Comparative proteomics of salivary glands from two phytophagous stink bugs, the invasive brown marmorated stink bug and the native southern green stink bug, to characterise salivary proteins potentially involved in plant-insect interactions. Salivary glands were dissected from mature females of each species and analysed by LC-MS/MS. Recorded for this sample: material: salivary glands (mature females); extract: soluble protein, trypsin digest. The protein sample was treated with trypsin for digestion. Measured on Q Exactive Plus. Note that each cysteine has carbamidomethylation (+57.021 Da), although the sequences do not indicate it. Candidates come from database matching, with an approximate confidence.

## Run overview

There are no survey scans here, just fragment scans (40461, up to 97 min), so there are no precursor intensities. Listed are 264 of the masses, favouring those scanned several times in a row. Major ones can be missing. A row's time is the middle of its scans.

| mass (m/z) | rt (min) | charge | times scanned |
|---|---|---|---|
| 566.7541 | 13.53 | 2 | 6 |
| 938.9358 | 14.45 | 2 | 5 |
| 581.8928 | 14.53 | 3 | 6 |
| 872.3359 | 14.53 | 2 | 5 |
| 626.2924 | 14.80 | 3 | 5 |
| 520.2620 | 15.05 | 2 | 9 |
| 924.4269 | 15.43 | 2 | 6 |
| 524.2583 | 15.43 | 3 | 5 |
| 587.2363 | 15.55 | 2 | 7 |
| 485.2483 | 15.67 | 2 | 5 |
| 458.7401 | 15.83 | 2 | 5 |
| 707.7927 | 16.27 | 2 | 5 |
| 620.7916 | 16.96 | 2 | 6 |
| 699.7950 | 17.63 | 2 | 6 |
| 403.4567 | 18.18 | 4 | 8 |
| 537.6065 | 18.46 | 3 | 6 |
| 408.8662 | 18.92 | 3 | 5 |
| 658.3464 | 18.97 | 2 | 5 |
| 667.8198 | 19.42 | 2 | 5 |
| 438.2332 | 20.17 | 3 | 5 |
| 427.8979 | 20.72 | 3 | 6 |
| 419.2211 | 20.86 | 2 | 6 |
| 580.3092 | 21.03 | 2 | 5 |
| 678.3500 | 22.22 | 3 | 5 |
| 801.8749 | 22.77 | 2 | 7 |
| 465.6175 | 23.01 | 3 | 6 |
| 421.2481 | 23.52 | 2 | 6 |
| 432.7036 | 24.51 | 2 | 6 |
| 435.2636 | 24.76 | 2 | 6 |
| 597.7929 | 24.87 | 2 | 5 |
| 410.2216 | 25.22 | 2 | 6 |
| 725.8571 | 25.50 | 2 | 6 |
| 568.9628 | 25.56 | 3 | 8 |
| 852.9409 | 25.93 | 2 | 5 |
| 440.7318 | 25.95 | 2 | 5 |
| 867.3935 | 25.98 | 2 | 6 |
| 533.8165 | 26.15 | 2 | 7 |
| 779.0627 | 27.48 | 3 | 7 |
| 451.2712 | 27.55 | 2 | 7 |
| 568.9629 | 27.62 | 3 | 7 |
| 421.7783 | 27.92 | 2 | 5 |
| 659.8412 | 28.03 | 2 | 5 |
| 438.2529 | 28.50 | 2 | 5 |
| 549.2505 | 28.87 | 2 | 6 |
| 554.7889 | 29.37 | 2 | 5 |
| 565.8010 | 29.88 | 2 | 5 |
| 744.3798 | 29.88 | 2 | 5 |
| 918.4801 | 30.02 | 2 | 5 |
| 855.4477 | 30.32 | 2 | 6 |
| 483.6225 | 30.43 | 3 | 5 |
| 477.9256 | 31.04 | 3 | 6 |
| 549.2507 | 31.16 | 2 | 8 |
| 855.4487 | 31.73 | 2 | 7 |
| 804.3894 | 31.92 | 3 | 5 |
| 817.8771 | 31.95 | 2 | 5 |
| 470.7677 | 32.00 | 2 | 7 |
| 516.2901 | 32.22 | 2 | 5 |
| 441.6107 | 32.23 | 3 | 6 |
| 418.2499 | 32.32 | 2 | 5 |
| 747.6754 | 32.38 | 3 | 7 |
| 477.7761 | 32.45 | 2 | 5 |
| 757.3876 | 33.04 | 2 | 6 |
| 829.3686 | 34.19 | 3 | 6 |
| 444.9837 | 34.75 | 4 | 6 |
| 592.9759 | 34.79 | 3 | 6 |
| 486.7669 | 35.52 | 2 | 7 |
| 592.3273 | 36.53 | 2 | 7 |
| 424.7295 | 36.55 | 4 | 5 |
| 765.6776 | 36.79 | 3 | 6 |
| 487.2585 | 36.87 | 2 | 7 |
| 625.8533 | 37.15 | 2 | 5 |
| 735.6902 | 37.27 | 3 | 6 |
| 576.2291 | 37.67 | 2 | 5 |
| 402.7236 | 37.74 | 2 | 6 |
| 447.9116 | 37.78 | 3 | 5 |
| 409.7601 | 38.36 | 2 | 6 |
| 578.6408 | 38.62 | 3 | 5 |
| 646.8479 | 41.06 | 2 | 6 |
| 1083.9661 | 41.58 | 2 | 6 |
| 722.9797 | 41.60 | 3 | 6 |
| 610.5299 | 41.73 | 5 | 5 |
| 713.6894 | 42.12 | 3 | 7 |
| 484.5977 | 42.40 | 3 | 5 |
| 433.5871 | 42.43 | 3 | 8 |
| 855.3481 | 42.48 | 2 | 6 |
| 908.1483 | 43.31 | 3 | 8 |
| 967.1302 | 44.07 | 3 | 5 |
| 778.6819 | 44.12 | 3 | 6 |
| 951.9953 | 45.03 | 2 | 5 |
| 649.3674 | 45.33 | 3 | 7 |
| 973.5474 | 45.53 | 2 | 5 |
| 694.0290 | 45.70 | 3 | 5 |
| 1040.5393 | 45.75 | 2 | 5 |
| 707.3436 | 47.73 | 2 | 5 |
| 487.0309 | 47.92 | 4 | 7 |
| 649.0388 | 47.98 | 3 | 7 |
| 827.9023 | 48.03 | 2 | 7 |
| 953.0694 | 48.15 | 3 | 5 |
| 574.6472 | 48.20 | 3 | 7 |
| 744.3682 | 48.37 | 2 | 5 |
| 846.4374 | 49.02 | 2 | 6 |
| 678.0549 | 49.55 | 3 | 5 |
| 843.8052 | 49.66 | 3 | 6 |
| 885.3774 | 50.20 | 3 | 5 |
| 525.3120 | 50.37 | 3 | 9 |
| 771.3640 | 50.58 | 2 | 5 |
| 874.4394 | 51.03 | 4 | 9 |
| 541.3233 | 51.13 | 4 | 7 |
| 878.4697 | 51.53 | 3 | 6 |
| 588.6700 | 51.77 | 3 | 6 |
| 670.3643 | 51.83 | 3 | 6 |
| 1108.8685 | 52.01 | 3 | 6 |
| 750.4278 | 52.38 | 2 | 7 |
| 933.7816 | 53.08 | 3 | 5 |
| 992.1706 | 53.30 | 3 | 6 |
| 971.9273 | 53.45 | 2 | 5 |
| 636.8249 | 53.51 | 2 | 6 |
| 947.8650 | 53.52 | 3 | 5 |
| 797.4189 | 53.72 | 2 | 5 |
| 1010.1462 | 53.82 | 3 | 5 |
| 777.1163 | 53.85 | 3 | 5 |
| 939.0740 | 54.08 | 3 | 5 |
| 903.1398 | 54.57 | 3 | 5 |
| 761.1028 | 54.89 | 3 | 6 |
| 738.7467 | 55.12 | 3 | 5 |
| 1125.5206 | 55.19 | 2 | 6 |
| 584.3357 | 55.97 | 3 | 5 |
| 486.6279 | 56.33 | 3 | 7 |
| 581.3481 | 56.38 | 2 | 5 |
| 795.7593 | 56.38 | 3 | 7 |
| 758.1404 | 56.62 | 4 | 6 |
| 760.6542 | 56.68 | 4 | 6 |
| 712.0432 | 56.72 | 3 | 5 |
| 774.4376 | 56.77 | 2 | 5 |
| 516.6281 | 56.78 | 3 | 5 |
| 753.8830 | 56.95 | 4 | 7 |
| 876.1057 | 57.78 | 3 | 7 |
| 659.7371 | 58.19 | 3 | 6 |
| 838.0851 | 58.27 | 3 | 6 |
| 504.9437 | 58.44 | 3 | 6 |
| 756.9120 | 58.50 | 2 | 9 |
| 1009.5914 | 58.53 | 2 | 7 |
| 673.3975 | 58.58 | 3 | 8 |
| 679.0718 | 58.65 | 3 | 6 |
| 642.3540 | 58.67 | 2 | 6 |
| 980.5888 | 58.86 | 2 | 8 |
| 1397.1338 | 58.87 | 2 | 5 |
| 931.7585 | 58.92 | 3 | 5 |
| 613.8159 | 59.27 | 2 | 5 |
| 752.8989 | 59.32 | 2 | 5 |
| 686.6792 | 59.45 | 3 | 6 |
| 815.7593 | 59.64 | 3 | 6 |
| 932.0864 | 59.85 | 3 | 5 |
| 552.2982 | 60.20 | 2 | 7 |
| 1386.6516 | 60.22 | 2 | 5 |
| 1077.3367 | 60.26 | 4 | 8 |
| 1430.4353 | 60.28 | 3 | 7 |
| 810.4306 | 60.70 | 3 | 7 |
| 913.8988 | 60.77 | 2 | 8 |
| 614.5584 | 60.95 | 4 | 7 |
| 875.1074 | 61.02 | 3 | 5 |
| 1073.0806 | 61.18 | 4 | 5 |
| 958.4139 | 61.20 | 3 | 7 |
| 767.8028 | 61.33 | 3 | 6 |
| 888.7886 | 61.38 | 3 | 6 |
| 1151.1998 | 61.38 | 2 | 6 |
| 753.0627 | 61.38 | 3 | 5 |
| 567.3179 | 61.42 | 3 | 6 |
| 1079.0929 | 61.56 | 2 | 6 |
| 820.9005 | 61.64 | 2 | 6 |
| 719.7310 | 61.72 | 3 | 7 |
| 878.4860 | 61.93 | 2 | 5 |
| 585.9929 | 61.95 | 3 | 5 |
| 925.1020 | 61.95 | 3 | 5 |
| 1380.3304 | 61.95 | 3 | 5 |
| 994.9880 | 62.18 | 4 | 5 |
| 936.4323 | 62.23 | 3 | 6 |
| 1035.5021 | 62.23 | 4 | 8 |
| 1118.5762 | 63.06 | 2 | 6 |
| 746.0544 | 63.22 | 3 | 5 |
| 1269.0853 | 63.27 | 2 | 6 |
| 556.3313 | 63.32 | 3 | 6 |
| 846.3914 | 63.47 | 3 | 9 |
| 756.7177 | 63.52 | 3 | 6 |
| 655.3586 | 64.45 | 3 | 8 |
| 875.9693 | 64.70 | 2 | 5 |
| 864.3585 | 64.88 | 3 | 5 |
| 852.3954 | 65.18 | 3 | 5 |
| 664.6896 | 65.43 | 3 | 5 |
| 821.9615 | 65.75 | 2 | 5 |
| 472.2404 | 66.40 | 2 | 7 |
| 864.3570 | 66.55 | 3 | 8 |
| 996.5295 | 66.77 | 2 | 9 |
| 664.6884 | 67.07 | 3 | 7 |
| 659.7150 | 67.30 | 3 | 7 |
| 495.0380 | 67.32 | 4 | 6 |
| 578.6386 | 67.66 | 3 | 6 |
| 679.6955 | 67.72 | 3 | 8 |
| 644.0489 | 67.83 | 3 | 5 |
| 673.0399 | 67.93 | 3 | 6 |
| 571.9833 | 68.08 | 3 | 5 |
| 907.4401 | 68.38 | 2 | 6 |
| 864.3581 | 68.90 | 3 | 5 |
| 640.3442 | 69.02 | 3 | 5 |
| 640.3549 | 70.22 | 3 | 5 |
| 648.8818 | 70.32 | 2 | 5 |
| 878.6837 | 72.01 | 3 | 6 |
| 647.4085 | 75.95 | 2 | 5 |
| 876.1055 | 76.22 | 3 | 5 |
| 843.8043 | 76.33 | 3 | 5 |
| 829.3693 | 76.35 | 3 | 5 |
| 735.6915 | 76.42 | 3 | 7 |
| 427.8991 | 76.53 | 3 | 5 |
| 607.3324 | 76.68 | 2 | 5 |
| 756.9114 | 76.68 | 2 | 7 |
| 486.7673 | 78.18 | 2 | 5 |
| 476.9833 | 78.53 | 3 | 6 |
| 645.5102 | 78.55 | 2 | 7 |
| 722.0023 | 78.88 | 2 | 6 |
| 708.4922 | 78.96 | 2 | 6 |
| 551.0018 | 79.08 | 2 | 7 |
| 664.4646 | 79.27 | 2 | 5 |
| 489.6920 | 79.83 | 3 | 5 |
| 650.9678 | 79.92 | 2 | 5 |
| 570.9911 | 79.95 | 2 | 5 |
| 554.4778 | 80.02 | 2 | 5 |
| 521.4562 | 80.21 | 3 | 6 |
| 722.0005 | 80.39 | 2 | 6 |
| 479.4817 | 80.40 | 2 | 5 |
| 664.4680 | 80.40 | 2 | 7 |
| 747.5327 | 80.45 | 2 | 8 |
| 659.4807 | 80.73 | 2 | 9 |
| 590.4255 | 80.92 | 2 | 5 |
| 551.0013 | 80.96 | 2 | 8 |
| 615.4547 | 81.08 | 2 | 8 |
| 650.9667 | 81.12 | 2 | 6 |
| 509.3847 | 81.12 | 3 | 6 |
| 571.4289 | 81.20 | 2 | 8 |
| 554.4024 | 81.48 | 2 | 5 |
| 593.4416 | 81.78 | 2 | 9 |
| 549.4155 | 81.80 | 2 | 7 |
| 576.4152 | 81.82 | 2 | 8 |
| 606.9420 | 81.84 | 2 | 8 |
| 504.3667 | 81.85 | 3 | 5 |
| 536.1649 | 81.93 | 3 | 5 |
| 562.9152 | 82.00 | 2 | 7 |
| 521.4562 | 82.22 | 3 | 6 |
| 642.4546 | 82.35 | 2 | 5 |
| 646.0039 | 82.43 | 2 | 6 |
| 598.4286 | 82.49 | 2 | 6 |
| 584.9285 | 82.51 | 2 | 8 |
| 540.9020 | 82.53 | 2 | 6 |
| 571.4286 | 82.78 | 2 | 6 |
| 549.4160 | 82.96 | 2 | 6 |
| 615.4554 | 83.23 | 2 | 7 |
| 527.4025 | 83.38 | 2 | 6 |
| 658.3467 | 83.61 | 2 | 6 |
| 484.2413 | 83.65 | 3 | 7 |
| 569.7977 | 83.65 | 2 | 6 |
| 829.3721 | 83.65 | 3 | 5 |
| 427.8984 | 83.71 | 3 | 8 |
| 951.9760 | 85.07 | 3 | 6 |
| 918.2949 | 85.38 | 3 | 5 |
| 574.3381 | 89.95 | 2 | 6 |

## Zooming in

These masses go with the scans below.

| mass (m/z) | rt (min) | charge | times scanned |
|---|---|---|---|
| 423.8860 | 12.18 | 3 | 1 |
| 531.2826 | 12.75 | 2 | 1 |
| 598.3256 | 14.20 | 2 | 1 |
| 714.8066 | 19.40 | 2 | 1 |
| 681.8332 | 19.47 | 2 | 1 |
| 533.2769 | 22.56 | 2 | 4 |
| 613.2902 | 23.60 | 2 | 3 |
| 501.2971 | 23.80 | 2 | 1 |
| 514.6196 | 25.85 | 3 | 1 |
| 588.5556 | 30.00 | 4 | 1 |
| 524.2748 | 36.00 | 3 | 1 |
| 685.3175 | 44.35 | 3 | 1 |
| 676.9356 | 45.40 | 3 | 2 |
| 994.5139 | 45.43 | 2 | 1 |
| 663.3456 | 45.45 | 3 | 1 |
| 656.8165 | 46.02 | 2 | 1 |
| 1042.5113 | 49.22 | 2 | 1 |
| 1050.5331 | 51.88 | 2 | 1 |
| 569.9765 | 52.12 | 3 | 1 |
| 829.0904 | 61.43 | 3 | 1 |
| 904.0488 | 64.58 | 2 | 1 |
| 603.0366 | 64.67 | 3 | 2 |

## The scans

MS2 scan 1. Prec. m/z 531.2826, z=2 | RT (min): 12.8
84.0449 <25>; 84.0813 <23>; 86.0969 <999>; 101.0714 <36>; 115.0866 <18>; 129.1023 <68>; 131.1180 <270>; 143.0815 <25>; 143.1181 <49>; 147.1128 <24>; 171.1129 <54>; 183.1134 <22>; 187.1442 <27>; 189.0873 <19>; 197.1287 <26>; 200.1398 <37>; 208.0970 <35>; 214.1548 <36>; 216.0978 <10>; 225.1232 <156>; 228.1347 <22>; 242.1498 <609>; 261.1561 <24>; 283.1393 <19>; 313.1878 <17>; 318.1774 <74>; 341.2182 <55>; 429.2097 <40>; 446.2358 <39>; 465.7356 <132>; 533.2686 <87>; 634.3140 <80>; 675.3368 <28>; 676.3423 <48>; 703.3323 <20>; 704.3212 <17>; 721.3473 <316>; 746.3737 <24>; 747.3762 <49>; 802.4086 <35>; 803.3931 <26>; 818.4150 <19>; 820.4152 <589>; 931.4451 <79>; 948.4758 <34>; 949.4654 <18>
Annotation:
147.1128,y1 +K
261.1561,y2 +N
318.1774,y3 +G
446.2358,y4 +Q
533.2686,y5 +S
634.3140,y6 +T
721.3473,y7 +S
820.4152,y8 +V
948.4758,y9 +Q
242.1498,b2 +IQ
341.2182,b3 +V
129.1023,y1-H2O
429.2097,y4-NH3
703.3323,y7-H2O
704.3212,y7-NH3
802.4086,y8-H2O
803.3931,y8-NH3
931.4451,y9-NH3
465.7356,y9-H2O++
225.1232,b2-NH3
214.1548,a2
189.0873,internal-ST
200.1398,internal-QV-CO
216.0978,internal-SQ
228.1347,internal-QV
84.0449,immonium Q-NH3
84.0813,immonium K-NH3
86.0969,immonium L/I
101.0714,immonium Q
Best hit: IQVSTSQGNK, probability 99%

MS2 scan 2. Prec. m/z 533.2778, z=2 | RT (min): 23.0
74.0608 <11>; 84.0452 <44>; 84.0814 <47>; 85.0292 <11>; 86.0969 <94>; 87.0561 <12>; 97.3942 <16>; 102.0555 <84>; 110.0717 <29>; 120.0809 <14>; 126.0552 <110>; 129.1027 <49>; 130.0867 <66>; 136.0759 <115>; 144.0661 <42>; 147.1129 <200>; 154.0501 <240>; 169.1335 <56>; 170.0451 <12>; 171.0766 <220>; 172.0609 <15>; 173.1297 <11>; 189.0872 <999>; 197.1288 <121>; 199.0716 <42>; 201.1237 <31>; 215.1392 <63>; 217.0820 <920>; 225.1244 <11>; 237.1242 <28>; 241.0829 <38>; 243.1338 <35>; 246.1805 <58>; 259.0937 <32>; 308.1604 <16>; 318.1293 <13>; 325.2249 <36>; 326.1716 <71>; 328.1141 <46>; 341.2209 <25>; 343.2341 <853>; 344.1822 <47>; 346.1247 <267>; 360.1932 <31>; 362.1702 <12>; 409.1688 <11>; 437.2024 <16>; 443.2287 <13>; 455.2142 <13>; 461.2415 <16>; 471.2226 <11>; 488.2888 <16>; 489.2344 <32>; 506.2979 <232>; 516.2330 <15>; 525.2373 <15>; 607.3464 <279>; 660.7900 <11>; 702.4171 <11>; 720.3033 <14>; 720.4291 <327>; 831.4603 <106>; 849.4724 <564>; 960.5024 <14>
Annotation:
147.1129,y1 +K
246.1805,y2 +V
343.2341,y3 +P
506.2979,y4 +Y
607.3464,y5 +T
720.4291,y6 +L
849.4724,y7 +E
217.0820,b2 +SE
346.1247,b3 +E
129.1027,y1-H2O
130.0867,y1-NH3
325.2249,y3-H2O
488.2888,y4-H2O
702.4171,y6-H2O
831.4603,y7-H2O
960.5024,y8-H2O
199.0716,b2-H2O
328.1141,b3-H2O
189.0872,a2
318.1293,a3
169.1335,internal-PV-CO
197.1288,internal-PV
215.1392,internal-LT
225.1244,internal-EL-H2O
241.0829,internal-EE-H2O
243.1338,internal-EL
259.0937,internal-EE
326.1716,internal-ELT-H2O
344.1822,internal-ELT
360.1932,internal-YPV
362.1702,internal-TYP
461.2415,internal-TYPV
74.0608,immonium T
84.0452,immonium E-H2O
84.0814,immonium K-NH3
86.0969,immonium L/I
102.0555,immonium E
136.0759,immonium Y
Best hit: SEELTYPVK, probability 99%

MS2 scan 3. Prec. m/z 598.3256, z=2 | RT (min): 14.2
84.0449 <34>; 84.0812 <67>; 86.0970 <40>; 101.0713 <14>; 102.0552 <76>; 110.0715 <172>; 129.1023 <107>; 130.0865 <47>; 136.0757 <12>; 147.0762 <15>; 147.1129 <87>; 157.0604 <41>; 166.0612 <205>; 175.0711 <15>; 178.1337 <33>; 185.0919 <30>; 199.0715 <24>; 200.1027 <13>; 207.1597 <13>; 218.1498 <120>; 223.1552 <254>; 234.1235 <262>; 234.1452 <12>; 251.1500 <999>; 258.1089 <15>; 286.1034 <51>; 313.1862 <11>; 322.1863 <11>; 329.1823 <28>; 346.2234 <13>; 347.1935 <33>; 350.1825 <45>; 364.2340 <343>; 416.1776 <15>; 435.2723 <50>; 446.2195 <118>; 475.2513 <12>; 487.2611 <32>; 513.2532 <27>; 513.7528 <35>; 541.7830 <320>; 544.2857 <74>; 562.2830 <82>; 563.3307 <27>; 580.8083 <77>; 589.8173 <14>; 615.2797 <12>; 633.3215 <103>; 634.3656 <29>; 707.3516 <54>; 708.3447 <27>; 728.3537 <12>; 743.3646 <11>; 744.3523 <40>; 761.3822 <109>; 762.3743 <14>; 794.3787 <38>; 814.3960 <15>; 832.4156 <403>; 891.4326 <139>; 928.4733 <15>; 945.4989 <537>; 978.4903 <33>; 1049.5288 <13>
Annotation:
147.1129,y1 +K
218.1498,y2 +A
347.1935,y3 +E
475.2513,y4 +Q
562.2830,y5 +S
633.3215,y6 +A
761.3822,y7 +Q
832.4156,y8 +A
945.4989,y9 +L
541.7830,y10++ +H
251.1500,b2 +LH
364.2340,b3 +L
435.2723,b4 +A
563.3307,b5 +Q
634.3656,b6 +A
1049.5288,b10
129.1023,y1-H2O
130.0865,y1-NH3
329.1823,y3-H2O
743.3646,y7-H2O
744.3523,y7-NH3
928.4733,y9-NH3
346.2234,b3-H2O
223.1552,a2
589.8173,prec-NH3++
200.1027,internal-AQ
258.1089,internal-QE
313.1862,internal-LAQ
322.1863,internal-HLA
416.1776,internal-ASQE
84.0449,immonium E-H2O
84.0812,immonium K-NH3
86.0970,immonium L/I
101.0713,immonium Q
102.0552,immonium E
110.0715,immonium H
Best hit: LHLAQASQEAK, probability 99%

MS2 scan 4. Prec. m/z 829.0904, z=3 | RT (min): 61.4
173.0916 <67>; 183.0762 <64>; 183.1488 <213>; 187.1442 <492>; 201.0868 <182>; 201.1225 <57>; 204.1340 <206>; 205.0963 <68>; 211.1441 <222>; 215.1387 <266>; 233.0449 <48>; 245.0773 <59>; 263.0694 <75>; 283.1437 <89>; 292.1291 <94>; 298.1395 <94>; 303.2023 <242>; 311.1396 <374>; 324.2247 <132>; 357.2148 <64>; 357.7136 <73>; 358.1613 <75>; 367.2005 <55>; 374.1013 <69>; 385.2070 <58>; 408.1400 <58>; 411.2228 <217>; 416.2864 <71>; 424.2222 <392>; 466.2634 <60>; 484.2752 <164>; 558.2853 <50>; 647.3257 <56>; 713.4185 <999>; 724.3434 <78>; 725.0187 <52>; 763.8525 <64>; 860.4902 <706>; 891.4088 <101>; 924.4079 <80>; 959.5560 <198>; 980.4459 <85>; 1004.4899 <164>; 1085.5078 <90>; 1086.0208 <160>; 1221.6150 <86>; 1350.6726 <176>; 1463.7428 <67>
Annotation:
204.1340,y2 +GK
303.2023,y3 +V
416.2864,y4 +I
713.4185,y7 +PAE
357.2148,y7++
860.4902,y8 +F
959.5560,y9 +V
1221.6150,y11 +DM[+15.9949]
1463.7428,y13 +LE
215.1387,b2 +TL
385.2070,b4-H2O
484.2752,b5-H2O
891.4088,b8-H2O
1004.4899,b9-H2O
187.1442,a2
173.0916,internal-AE-CO
183.0762,internal-AE-H2O
201.0868,internal-AE
245.0773,internal-DE
263.0694,internal-DM[+15.9949]
298.1395,internal-PAE
358.1613,internal-DEI
408.1400,internal-YDE
411.2228,internal-PAEI
Best hit: TLTSVYDEILEDM[+15.9949]VFPAEIVGK, probability 90%

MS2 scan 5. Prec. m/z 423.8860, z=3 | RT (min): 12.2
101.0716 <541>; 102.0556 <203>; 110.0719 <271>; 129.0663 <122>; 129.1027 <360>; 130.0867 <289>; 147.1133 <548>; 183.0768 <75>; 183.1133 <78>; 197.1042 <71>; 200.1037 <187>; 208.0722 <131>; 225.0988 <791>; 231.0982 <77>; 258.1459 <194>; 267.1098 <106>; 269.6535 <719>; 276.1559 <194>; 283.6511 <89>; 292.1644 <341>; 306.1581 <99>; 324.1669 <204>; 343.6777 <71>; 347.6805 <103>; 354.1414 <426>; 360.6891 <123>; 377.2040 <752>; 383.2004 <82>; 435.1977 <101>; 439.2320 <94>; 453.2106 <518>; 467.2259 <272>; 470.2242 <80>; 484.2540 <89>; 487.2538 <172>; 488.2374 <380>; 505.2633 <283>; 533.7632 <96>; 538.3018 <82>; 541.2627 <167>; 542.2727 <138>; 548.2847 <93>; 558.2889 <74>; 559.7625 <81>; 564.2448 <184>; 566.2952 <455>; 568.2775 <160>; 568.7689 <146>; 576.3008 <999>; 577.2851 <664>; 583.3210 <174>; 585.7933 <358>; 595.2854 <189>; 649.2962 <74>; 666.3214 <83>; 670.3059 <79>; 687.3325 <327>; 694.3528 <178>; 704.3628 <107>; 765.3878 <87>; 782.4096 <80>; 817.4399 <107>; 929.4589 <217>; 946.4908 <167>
Annotation:
147.1133,y1 +K
276.1559,y2 +E
377.2040,y3 +T
505.2633,y4 +Q
576.3008,y5 +A
704.3628,y6 +Q
817.4399,y7 +L
946.4908,y8 +E
542.2727,y9++ +H
585.7933,y10++ +S
324.1669,b3 +VSH
453.2106,b4 +E
566.2952,b5 +L
283.6511,b5++
694.3528,b6 +Q
347.6805,b6++
765.3878,b7 +A
383.2004,b7++
129.1027,y1-H2O
130.0867,y1-NH3
258.1459,y2-H2O
487.2538,y4-H2O
488.2374,y4-NH3
558.2889,y5-H2O
687.3325,y6-NH3
343.6777,y6-H2O++
929.4589,y8-NH3
533.7632,y9-NH3++
577.2851,y10-NH3++
306.1581,b3-H2O
435.1977,b4-H2O
548.2847,b5-H2O
538.3018,a5
197.1042,internal-SH-CO
200.1037,internal-QA
225.0988,internal-SH
231.0982,internal-TE
267.1098,internal-HE
354.1414,internal-SHE
467.2259,internal-SHEL
101.0716,immonium Q
102.0556,immonium E
110.0719,immonium H
Best hit: VSHELQAQTEK, probability 99%

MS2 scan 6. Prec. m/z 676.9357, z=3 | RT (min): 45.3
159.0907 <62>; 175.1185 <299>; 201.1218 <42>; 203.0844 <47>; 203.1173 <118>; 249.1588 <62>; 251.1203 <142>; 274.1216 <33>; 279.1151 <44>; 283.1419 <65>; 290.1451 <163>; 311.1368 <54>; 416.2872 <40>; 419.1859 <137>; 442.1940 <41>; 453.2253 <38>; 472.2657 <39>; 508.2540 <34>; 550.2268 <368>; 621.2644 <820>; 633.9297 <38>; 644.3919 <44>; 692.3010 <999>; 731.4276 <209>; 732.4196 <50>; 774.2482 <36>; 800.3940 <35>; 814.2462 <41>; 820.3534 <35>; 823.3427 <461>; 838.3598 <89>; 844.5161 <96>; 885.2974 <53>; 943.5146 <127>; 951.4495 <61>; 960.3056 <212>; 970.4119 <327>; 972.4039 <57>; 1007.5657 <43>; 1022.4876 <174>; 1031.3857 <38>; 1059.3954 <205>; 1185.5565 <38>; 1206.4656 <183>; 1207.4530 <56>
Annotation: nothing assigned
Best hit: no peptide assigned

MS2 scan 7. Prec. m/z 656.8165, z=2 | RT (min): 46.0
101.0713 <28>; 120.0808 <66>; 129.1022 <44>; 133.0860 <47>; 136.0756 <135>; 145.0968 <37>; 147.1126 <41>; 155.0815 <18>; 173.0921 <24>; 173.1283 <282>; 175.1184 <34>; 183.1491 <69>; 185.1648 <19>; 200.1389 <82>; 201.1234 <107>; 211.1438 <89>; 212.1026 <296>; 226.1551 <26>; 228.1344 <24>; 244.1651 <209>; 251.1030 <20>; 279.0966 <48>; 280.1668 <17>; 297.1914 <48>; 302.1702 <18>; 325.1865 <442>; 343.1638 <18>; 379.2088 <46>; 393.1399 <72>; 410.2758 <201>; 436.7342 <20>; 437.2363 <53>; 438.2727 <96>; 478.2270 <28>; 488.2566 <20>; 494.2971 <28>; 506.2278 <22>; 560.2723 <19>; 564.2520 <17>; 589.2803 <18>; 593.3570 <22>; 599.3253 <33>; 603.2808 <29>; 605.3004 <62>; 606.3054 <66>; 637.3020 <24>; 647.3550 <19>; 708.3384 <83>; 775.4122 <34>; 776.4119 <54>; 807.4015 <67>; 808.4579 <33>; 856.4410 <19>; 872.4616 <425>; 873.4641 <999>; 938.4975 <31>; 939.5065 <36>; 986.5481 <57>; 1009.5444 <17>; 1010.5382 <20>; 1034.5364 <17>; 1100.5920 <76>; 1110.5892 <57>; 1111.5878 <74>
Annotation:
147.1126,y1 +K
244.1651,y2 +P
637.3020,y5 +MFD
708.3384,y6 +A
807.4015,y7 +V
1034.5364,y9 +NL
279.0966,b2 +YD
393.1399,b3 +N
506.2278,b4 +L
605.3004,b5 +V
129.1022,y1-H2O
226.1551,y2-H2O
488.2566,y4-H2O
251.1030,a2
478.2270,a4
120.0808,immonium F
136.0756,immonium Y
Best hit: YDNLVAMFDPK, probability 99%
Likely also present: TVTAMDVVYALK [z=2] - b2 201.1234, b3 302.1702, y4 494.2971, y8 938.4975, y9 1009.5444, y10 1110.5892

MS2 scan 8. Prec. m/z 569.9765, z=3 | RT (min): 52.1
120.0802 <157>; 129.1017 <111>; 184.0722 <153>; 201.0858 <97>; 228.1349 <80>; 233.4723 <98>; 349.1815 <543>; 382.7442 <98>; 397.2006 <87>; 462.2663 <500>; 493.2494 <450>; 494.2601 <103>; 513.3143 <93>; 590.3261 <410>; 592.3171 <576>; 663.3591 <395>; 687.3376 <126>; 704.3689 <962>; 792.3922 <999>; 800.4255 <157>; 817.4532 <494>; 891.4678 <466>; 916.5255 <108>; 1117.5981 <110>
Annotation:
349.1815,y3 +SSR
462.2663,y4 +L
590.3261,y5 +Q
704.3689,y6 +N
817.4532,y7 +L
916.5255,y8 +V
493.2494,b4
592.3171,b5 +V
663.3591,b6 +A
792.3922,b7 +E
891.4678,b8 +V
687.3376,y6-NH3
800.4255,y7-NH3
494.2601,b9-NH3++
201.0858,internal-AE
228.1349,internal-NL
Best hit: HQNLVAEVLNQLSSR, probability 99%

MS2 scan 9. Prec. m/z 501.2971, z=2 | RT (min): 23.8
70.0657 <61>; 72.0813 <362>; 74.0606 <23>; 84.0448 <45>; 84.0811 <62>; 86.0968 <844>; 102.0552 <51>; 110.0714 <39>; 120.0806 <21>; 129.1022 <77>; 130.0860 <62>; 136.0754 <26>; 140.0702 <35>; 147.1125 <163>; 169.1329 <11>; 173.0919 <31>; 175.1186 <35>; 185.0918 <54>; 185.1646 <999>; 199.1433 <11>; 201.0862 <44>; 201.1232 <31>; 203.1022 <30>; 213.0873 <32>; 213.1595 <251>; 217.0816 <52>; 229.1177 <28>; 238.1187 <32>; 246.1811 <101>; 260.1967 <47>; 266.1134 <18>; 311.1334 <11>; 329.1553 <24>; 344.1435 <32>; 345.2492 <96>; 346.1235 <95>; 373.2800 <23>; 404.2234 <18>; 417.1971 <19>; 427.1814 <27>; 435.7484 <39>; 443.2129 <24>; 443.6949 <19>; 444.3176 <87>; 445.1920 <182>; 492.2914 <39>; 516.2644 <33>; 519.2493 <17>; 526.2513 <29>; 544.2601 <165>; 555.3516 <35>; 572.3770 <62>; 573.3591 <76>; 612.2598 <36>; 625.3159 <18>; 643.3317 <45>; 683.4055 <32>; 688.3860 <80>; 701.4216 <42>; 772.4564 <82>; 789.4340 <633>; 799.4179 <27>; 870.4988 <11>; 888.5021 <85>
Annotation:
147.1125,y1 +K
246.1811,y2 +V
345.2492,y3 +V
444.3176,y4 +V
573.3591,y5 +E
688.3860,y6 +D
789.4340,y7 +T
888.5021,y8 +V
213.1595,b2 +LV
129.1022,y1-H2O
130.0860,y1-NH3
555.3516,y5-H2O
870.4988,y8-H2O
435.7484,y8-H2O++
185.1646,a2
492.2914,prec-H2O++
199.1433,internal-VV
201.1232,internal-VT
217.0816,internal-TD
229.1177,internal-EV
344.1435,internal-DEV
346.1235,internal-TDE
443.2129,internal-DEVV
445.1920,internal-VTDE
72.0813,immonium V
74.0606,immonium T
84.0448,immonium E-H2O
84.0811,immonium K-NH3
86.0968,immonium L/I
102.0552,immonium E
Best hit: LVTDEVVVK, probability 99%

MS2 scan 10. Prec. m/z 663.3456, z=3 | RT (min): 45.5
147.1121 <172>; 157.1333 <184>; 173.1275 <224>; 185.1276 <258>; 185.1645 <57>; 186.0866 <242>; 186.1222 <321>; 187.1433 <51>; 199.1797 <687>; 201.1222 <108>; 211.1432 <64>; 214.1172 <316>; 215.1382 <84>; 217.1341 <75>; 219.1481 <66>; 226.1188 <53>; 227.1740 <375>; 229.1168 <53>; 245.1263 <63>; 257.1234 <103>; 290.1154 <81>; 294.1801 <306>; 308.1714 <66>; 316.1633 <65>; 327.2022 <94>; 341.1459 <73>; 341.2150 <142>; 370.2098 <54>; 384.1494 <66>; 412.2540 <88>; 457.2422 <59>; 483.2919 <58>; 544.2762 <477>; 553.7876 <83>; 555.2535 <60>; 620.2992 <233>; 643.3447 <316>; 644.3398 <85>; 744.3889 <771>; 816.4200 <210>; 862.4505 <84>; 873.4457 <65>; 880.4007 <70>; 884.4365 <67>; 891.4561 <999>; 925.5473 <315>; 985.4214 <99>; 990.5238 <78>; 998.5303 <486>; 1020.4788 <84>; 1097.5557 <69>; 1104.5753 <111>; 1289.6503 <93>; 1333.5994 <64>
Annotation:
147.1121,y1 +K
294.1801,y2 +F
457.2422,y3 +Y
544.2762,y4 +S
643.3447,y5 +V
744.3889,y6 +T
891.4561,y7 +F
990.5238,y8 +V
1104.5753,y9 +N
1289.6503,y12 +GGA
227.1740,b2 +II
341.2150,b3 +N
412.2540,b4 +A
483.2919,b5 +A
884.4365,b10
1097.5557,b12 +NV
873.4457,y7-H2O
199.1797,a2
173.1275,internal-TV-CO
186.0866,internal-NA
186.1222,internal-NV-CO
201.1222,internal-TV
214.1172,internal-NV
257.1234,internal-NAA
370.2098,internal-INAA
Best hit: IINAASEGGANVFTVSYFK, probability 99%

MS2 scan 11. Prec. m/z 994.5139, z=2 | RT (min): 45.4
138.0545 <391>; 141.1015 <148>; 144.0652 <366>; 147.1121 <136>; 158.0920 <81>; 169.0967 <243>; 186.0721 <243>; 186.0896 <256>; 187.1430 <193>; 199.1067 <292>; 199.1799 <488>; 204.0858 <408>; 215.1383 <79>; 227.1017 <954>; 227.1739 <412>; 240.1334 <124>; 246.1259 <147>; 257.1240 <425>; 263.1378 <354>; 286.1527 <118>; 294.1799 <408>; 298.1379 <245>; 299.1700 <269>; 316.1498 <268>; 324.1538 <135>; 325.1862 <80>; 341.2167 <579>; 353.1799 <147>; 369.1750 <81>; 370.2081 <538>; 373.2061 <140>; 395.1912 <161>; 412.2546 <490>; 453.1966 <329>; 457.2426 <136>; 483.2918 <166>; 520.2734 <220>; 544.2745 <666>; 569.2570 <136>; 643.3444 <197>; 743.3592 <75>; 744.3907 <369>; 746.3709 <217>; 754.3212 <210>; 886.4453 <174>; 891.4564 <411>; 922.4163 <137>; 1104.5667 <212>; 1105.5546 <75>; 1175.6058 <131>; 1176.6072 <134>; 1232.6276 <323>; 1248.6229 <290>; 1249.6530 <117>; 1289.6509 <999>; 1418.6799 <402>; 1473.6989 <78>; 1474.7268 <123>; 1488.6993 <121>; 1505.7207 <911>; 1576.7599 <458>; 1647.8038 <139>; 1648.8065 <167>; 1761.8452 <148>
Same neutral mass as scan 10, at another charge and at about the same time. Shared peaks include that scan's y2, y3, y4, y5, y6, y7, y9 and y12.
Annotation:
147.1121,y1 +K
294.1799,y2 +F
457.2426,y3 +Y
544.2745,y4 +S
643.3444,y5 +V
744.3907,y6 +T
891.4564,y7 +F
1104.5667,y9 +NV
1175.6058,y10 +A
1232.6276,y11 +G
1289.6509,y12 +G
1418.6799,y13 +E
1505.7207,y14 +S
1576.7599,y15 +A
1647.8038,y16 +A
1761.8452,y17 +N
227.1739,b2 +II
341.2167,b3 +N
412.2546,b4 +A
483.2918,b5 +A
1488.6993,y14-NH3
199.1799,a2
257.1240,internal-NAA
299.1700,internal-INA
370.2081,internal-INAA
1176.6072,y10 isotope
1648.8065,y16 isotope
Best hit: IINAASEGGANVFTVSYFK, probability 99%

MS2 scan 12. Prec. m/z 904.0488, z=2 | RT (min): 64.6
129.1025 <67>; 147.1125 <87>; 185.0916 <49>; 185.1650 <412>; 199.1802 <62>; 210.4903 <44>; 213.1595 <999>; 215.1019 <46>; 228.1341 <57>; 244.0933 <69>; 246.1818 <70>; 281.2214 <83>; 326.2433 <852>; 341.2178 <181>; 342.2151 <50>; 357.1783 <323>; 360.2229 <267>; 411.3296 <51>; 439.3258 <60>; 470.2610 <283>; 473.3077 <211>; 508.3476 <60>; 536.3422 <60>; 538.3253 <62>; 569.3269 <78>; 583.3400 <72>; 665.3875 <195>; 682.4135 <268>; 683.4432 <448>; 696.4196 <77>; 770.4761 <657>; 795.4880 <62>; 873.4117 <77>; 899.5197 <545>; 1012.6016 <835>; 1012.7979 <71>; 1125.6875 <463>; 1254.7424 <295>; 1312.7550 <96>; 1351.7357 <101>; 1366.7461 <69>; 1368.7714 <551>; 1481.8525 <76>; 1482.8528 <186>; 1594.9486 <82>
Annotation:
147.1125,y1 +K
246.1818,y2 +V
360.2229,y3 +N
473.3077,y4 +L
683.4432,y6 +PI
770.4761,y7 +S
899.5197,y8 +E
1012.6016,y9 +L
1125.6875,y10 +I
1368.7714,y12 +NE
1481.8525,y13 +L
1594.9486,y14 +L
213.1595,b2 +IV
326.2433,b3 +L
439.3258,b4 +L
682.4135,b6 +NE
129.1025,y1-H2O
342.2151,y3-H2O
1351.7357,y12-NH3
536.3422,b5-NH3
665.3875,b6-NH3
185.1650,a2
411.3296,a4
185.0916,internal-SP
228.1341,internal-LN
244.0933,internal-NE
341.2178,internal-LLN
357.1783,internal-LNE
470.2610,internal-LLNE
Best hit: IVLLNEILESPILNVK, probability 99%

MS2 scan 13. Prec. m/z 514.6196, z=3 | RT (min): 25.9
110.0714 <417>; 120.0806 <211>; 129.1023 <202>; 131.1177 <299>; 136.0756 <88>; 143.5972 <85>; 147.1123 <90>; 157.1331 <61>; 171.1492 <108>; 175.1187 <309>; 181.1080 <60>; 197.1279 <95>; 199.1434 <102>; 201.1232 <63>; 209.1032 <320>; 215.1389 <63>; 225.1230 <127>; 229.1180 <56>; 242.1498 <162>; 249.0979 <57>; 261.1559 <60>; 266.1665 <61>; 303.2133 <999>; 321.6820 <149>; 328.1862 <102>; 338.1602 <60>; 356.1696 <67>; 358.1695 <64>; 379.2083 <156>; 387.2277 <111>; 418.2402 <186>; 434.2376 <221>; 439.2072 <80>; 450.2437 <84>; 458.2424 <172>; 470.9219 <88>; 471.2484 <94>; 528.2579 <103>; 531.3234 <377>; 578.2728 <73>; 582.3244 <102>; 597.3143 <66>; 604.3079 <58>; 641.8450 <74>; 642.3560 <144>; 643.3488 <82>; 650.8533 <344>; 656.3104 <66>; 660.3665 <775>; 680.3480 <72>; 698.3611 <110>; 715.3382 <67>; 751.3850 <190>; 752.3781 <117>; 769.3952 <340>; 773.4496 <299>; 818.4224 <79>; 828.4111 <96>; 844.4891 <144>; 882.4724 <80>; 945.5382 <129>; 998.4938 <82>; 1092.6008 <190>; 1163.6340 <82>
Annotation:
175.1187,y1 +R
303.2133,y2 +K
418.2402,y3 +D
531.3234,y4 +L
266.1665,y4++
660.3665,y5 +E
773.4496,y6 +I
387.2277,y6++
844.4891,y7 +A
945.5382,y8 +T
1092.6008,y9 +F
1163.6340,y10 +A
582.3244,y10++
650.8533,y11++ +H
434.2376,y11+++
242.1498,b2 +LQ
379.2083,b3 +H
450.2437,b4 +A
597.3143,b5 +F
698.3611,b6 +T
769.3952,b7 +A
143.5972,y2-NH3++
642.3560,y5-H2O
321.6820,y5-H2O++
641.8450,y11-H2O++
225.1230,b2-NH3
680.3480,b6-H2O
751.3850,b7-H2O
752.3781,b7-NH3
181.1080,internal-HA-CO
201.1232,internal-LD-CO
209.1032,internal-HA
229.1180,internal-LD
356.1696,internal-HAF
110.0714,immonium H
120.0806,immonium F
Best hit: LQHAFTAIELDKR, probability 99%

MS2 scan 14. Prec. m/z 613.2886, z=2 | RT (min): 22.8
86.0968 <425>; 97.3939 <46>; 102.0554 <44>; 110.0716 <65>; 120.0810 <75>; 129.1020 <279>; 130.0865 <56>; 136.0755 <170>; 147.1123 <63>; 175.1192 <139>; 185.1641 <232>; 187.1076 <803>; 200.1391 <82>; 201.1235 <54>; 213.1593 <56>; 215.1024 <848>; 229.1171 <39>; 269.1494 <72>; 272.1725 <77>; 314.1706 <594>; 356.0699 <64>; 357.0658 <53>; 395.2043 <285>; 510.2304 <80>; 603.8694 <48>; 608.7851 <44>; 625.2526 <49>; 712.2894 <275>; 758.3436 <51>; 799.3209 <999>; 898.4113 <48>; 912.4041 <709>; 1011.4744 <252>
Annotation:
175.1192,y1 +R
395.2043,y3 +YG
510.2304,y4 +D
625.2526,y5 +D
712.2894,y6 +S
799.3209,y7 +S
912.4041,y8 +L
1011.4744,y9 +V
215.1024,b2 +DV
314.1706,b3 +V
187.1076,a2
185.1641,internal-VL-CO
201.1235,internal-LS
213.1593,internal-VL
86.0968,immonium L/I
136.0755,immonium Y
Best hit: DVVLSSDDYGR, probability 99%

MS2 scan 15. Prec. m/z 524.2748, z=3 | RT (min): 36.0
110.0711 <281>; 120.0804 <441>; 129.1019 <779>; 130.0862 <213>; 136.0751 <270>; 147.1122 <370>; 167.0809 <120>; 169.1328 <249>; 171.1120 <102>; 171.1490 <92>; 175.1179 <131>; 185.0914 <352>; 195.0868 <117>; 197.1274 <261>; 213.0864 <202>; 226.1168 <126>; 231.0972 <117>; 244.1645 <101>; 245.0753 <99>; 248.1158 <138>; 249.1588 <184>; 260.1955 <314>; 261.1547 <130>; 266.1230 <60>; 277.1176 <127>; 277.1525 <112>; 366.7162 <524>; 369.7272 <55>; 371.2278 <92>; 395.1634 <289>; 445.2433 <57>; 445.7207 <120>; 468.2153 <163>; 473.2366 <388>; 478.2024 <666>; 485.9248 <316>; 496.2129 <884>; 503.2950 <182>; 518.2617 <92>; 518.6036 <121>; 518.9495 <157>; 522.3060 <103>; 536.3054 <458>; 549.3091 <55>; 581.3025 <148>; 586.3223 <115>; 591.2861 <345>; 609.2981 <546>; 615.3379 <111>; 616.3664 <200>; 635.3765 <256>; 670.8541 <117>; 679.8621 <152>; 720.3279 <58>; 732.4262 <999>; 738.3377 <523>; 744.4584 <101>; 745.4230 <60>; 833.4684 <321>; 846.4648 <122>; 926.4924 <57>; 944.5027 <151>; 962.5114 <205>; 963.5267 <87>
Annotation:
147.1122,y1 +K
260.1955,y2 +L
536.3054,y4 +FE
635.3765,y5 +V
732.4262,y6 +P
366.7162,y6++
833.4684,y7 +T
962.5114,y8 +E
195.0868,b2 +HG
266.1230,b3 +A
395.1634,b4 +E
496.2129,b5 +T
609.2981,b6 +I
738.3377,b7 +E
518.2617,b10++ +TPV
129.1019,y1-H2O
130.0862,y1-NH3
371.2278,y3-H2O
944.5027,y8-H2O
679.8621,y12-H2O++
248.1158,b3-H2O
478.2024,b5-H2O
591.2861,b6-H2O
720.3279,b7-H2O
468.2153,a5
581.3025,a6
169.1328,internal-PV-CO
197.1274,internal-PV
213.0864,internal-ET-H2O
231.0972,internal-ET
277.1176,internal-FE
445.2433,internal-TPVF
473.2366,internal-PVFE
586.3223,internal-PVFEL
110.0711,immonium H
120.0804,immonium F
Best hit: HGAETIETPVFELK, probability 99%

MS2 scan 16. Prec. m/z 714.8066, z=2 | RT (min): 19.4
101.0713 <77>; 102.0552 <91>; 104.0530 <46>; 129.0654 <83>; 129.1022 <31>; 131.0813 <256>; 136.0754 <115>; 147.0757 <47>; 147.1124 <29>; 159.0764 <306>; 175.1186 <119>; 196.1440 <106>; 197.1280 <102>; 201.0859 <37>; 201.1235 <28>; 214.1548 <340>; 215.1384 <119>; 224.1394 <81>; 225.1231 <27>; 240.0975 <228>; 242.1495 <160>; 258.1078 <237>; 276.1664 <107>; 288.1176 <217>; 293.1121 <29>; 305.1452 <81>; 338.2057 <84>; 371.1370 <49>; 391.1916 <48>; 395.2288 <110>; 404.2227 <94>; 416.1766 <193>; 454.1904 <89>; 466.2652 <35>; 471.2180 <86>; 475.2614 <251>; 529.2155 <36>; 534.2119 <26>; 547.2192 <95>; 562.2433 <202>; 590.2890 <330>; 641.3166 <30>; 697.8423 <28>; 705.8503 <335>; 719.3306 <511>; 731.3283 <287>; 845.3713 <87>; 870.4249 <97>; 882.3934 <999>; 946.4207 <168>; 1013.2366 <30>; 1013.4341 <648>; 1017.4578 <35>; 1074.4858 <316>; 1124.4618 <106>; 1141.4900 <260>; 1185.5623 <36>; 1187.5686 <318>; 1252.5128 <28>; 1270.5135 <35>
Annotation:
175.1186,y1 +R
276.1664,y2 +T
404.2227,y3 +Q
475.2614,y4 +A
590.2890,y5 +D
719.3306,y6 +E
882.3934,y7 +Y
1013.4341,y8 +M
1141.4900,y9 +Q
159.0764,b2 +SA
288.1176,b3 +E
416.1766,b4 +Q
547.2192,b5 +M
1124.4618,y9-NH3
562.2433,y9-H2O++
1252.5128,y10-H2O
131.0813,a2
201.0859,internal-AE
240.0975,internal-EQ-H2O
258.1078,internal-EQ
293.1121,internal-YE
101.0713,immonium Q
102.0552,immonium E
104.0530,immonium M
136.0754,immonium Y
Best hit: SAEQMYEDAQTR, probability 99%
Likely also present: QILGATNPQDSER [z=2] - b2 242.1495, y3 391.1916, y6 731.3283, y7 845.3713, y8 946.4207, y9 1017.4578, y10 1074.4858, y11 1187.5686

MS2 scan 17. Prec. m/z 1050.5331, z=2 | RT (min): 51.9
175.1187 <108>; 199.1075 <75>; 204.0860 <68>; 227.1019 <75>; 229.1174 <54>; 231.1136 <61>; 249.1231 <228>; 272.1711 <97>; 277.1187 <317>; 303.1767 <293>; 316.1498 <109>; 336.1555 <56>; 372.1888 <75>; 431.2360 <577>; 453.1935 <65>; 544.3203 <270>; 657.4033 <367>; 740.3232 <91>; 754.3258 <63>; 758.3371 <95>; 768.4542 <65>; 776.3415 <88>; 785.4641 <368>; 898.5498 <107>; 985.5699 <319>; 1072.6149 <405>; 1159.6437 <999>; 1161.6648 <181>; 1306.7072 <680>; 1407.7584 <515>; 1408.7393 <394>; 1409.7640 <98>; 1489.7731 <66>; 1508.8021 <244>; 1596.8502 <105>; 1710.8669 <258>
Annotation:
175.1187,y1 +R
303.1767,y2 +Q
431.2360,y3 +Q
544.3203,y4 +L
657.4033,y5 +L
785.4641,y6 +Q
898.5498,y7 +L
985.5699,y8 +S
1072.6149,y9 +S
1159.6437,y10 +S
1306.7072,y11 +F
1407.7584,y12 +T
1508.8021,y13 +T
1710.8669,y15 +DS
277.1187,b2 +EF
372.1888,b3-H2O
776.3415,b7-H2O
249.1231,a2
229.1174,internal-ID
316.1498,internal-IDS
336.1555,internal-TFS
Best hit: EFIDSTTFSSSLQLLQQR, probability 99%

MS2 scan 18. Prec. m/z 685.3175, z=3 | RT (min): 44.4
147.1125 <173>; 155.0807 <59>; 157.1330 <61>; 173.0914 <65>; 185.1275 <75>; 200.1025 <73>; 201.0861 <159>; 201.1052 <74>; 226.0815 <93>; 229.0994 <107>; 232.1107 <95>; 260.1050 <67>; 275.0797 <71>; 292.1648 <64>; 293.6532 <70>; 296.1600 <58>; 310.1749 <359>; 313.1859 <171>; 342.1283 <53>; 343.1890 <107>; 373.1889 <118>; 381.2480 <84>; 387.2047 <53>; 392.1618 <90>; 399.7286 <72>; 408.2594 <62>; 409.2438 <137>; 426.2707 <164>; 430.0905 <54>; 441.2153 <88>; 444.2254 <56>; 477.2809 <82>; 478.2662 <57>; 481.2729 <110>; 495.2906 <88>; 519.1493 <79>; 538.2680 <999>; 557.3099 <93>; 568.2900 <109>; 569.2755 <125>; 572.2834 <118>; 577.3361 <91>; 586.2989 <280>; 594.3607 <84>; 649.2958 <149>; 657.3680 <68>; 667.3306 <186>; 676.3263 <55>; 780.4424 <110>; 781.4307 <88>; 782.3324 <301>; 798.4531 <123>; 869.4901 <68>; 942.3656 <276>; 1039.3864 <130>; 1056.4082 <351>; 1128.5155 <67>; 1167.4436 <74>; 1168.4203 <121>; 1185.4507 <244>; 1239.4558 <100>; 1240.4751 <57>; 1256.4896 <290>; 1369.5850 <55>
Annotation:
147.1125,y1 +K
310.1749,y2 +Y
441.2153,y3 +M
538.2680,y4 +P
782.3324,y6 +DE
942.3656,y7 +C
1056.4082,y8 +N
1185.4507,y9 +E
1256.4896,y10 +A
200.1025,b2 +QA
313.1859,b3 +L
426.2707,b4 +L
586.2989,b5 +C
798.4531,b7 +VL
869.4901,b8 +A
292.1648,y2-H2O
649.2958,y5-H2O
1039.3864,y8-NH3
1167.4436,y9-H2O
1168.4203,y9-NH3
1239.4558,y10-NH3
296.1600,b3-NH3
408.2594,b4-H2O
409.2438,b4-NH3
568.2900,b5-H2O
569.2755,b5-NH3
780.4424,b7-H2O
781.4307,b7-NH3
157.1330,internal-AL-CO
173.0914,internal-AE-CO
185.1275,internal-AL
201.0861,internal-AE
201.1052,internal-PM-CO
229.0994,internal-PM
232.1107,internal-CV-CO
260.1050,internal-CV
275.0797,internal-NC
342.1283,internal-DEP
373.1889,internal-LCV
387.2047,internal-LLC
392.1618,internal-PMY
444.2254,internal-CVLA
519.1493,internal-ENCD
Best hit: QALLCVLAENCDEPMYK, probability 99%

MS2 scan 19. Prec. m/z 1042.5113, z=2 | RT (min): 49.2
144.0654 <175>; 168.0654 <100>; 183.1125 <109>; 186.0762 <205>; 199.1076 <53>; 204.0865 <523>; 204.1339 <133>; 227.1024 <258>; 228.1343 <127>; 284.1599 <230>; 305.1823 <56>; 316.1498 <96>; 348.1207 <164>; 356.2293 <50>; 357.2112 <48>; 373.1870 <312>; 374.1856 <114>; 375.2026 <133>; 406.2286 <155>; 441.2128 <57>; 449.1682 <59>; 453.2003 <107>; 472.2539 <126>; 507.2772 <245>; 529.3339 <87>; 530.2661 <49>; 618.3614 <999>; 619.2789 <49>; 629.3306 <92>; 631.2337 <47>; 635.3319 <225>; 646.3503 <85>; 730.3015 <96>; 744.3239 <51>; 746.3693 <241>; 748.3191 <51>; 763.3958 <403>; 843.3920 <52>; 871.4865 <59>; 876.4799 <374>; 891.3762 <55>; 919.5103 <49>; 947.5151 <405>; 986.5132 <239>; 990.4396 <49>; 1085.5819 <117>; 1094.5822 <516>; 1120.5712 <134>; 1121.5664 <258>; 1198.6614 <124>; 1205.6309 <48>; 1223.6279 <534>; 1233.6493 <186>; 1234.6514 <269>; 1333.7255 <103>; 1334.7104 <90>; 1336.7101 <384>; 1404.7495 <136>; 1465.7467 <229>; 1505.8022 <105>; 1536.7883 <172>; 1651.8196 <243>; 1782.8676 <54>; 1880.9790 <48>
Annotation:
204.1339,y2 +GK
305.1823,y3 +T
406.2286,y4 +T
507.2772,y5 +T
635.3319,y6 +Q
763.3958,y7 +Q
876.4799,y8 +I
947.5151,y9 +A
1094.5822,y10 +F
1223.6279,y11 +E
1336.7101,y12 +L
1465.7467,y13 +E
1536.7883,y14 +A
1651.8196,y15 +D
1782.8676,y16 +M
619.2789,b6
748.3191,b7 +E
990.4396,b9 +LE
746.3693,y7-NH3
183.1125,b2-H2O
284.1599,b3-H2O
730.3015,b7-H2O
843.3920,b8-H2O
348.1207,internal-TMD
449.1682,internal-TTMD
Best hit: VTTMDAELEFAIQQTTTGK, probability 99%

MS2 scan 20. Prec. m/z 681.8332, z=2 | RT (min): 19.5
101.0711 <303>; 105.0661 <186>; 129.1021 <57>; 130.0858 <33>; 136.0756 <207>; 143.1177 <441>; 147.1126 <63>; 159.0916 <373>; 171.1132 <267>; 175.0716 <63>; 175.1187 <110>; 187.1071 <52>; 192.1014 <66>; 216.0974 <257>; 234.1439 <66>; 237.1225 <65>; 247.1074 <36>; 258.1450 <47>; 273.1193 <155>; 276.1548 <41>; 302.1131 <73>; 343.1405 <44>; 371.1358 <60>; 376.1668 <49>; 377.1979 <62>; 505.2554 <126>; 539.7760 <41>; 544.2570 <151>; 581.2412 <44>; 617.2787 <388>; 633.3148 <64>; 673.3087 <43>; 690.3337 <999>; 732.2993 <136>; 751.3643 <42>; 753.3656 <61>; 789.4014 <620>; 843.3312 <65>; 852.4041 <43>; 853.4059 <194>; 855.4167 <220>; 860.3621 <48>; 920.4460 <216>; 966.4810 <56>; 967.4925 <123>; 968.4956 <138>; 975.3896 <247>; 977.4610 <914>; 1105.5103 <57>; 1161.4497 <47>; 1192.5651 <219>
Annotation:
175.1187,y1 +R
377.1979,y3 +MA
505.2554,y4 +Q
633.3148,y5 +Q
690.3337,y6 +G
789.4014,y7 +V
920.4460,y8 +M
977.4610,y9 +G
1105.5103,y10 +Q
1192.5651,y11 +S
171.1132,b2 +AV
258.1450,b3 +S
143.1177,a2
187.1071,internal-VS
216.0974,internal-SQ
273.1193,internal-SQG
101.0711,immonium Q
Best hit: AVSQGMVGQQMAR, probability 99%

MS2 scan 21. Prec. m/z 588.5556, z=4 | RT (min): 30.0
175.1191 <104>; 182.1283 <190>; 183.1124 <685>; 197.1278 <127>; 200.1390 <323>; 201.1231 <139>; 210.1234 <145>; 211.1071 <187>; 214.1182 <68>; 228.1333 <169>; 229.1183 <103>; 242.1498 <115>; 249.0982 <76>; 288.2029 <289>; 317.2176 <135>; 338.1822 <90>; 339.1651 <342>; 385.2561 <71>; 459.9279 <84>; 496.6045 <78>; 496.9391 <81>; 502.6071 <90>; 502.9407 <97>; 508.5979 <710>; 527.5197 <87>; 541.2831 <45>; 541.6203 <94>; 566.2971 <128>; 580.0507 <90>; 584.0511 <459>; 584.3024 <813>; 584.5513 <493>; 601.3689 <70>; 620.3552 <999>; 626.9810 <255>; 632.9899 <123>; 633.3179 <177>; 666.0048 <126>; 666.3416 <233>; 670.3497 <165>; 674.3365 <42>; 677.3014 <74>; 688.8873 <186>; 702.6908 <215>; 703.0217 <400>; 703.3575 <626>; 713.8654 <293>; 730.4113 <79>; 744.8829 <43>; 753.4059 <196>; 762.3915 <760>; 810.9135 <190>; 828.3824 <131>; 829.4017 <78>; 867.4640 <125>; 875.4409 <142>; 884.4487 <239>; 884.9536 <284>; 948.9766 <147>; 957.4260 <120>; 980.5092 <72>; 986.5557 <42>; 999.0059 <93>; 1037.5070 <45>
Annotation:
317.2176,y3 +GLK
986.5557,y9
620.3552,y11++ +PR
688.8873,y12++ +H
753.4059,y13++ +E
502.6071,y13+++
810.9135,y14++ +D
884.4487,y15++ +F
948.9766,y16++ +E
632.9899,y16+++
666.0048,y17+++ +V
228.1333,b2 +QV
584.3024,b5 +QVE
744.8829,y13-NH3++
875.4409,y15-H2O++
210.1234,b2-H2O
211.1071,b2-NH3
338.1822,b3-H2O
339.1651,b3-NH3
566.2971,b5-H2O
828.3824,b7-H2O
957.4260,b8-H2O
1037.5070,b18-H2O++
200.1390,a2
584.0511,prec-H2O++++
201.1231,internal-VE-CO
229.1183,internal-VE
502.9407,y13+++ isotope
666.3416,y17+++ isotope
884.9536,y15++ isotope
Best hit: QVQVEFDEHPRPQTTLEGLK, probability 99%
Likely also present: AAVPSGASTGVHEALELR [z=3] - y1 175.1191, b3 242.1498, y2 288.2029, y5 601.3689, y6 730.4113, y7 867.4640

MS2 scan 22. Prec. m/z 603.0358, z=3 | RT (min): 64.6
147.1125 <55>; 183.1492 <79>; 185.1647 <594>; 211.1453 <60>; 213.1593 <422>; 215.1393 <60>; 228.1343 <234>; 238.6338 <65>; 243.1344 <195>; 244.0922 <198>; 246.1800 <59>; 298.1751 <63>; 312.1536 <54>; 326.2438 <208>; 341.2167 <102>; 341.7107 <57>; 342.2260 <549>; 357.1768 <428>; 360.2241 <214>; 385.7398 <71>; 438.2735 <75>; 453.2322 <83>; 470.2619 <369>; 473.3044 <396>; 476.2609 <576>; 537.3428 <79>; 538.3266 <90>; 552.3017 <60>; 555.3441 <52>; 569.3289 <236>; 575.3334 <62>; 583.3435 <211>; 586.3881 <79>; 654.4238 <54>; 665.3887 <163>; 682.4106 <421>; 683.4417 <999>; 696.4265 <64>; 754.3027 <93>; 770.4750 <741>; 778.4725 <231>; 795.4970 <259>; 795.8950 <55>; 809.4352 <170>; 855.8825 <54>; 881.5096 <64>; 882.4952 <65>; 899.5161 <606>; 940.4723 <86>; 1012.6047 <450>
Same neutral mass as scan 12, at another charge and at about the same time. Shared peaks include scan 12's y1, y2, y3, y4, y6, y7, y8 and y9.
Annotation:
147.1125,y1 +K
246.1800,y2 +V
360.2241,y3 +N
473.3044,y4 +L
586.3881,y5 +I
683.4417,y6 +P
342.2260,y6++
770.4750,y7 +S
385.7398,y7++
899.5161,y8 +E
1012.6047,y9 +L
213.1593,b2 +IV
326.2438,b3 +L
682.4106,b6 +LNE
795.4970,b7 +I
881.5096,y8-H2O
882.4952,y8-NH3
665.3887,b6-NH3
778.4725,b7-NH3
185.1647,a2
183.1492,internal-PI-CO
211.1453,internal-PI
215.1393,internal-EI-CO
228.1343,internal-LN
243.1344,internal-EI
244.0922,internal-NE
298.1751,internal-SPI
341.2167,internal-LLN
357.1768,internal-LNE
438.2735,internal-PILN
470.2619,internal-LLNE
Best hit: IVLLNEILESPILNVK, probability 99%

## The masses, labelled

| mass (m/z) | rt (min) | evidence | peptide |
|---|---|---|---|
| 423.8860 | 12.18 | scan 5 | VSHELQAQTEK |
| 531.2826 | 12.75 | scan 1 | IQVSTSQGNK |
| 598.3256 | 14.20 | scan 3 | LHLAQASQEAK |
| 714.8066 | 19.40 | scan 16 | SAEQMYEDAQTR |
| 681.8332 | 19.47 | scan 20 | AVSQGMVGQQMAR |
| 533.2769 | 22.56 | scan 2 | SEELTYPVK |
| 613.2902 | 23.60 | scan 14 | DVVLSSDDYGR |
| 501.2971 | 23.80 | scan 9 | LVTDEVVVK |
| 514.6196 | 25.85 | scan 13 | LQHAFTAIELDKR |
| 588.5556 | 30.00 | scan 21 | QVQVEFDEHPRPQTTLEGLK |
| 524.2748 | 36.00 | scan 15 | HGAETIETPVFELK |
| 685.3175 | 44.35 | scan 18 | QALLCVLAENCDEPMYK |
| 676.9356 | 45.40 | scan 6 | unlabelled |
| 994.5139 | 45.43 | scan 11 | IINAASEGGANVFTVSYFK |
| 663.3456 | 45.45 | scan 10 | IINAASEGGANVFTVSYFK |
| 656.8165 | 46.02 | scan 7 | YDNLVAMFDPK |
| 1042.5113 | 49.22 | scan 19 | VTTMDAELEFAIQQTTTGK |
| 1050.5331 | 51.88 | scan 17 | EFIDSTTFSSSLQLLQQR |
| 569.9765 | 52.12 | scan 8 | HQNLVAEVLNQLSSR |
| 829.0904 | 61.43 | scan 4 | TLTSVYDEILEDM[+15.9949]VFPAEIVGK |
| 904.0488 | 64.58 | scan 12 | IVLLNEILESPILNVK |
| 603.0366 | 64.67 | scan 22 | IVLLNEILESPILNVK |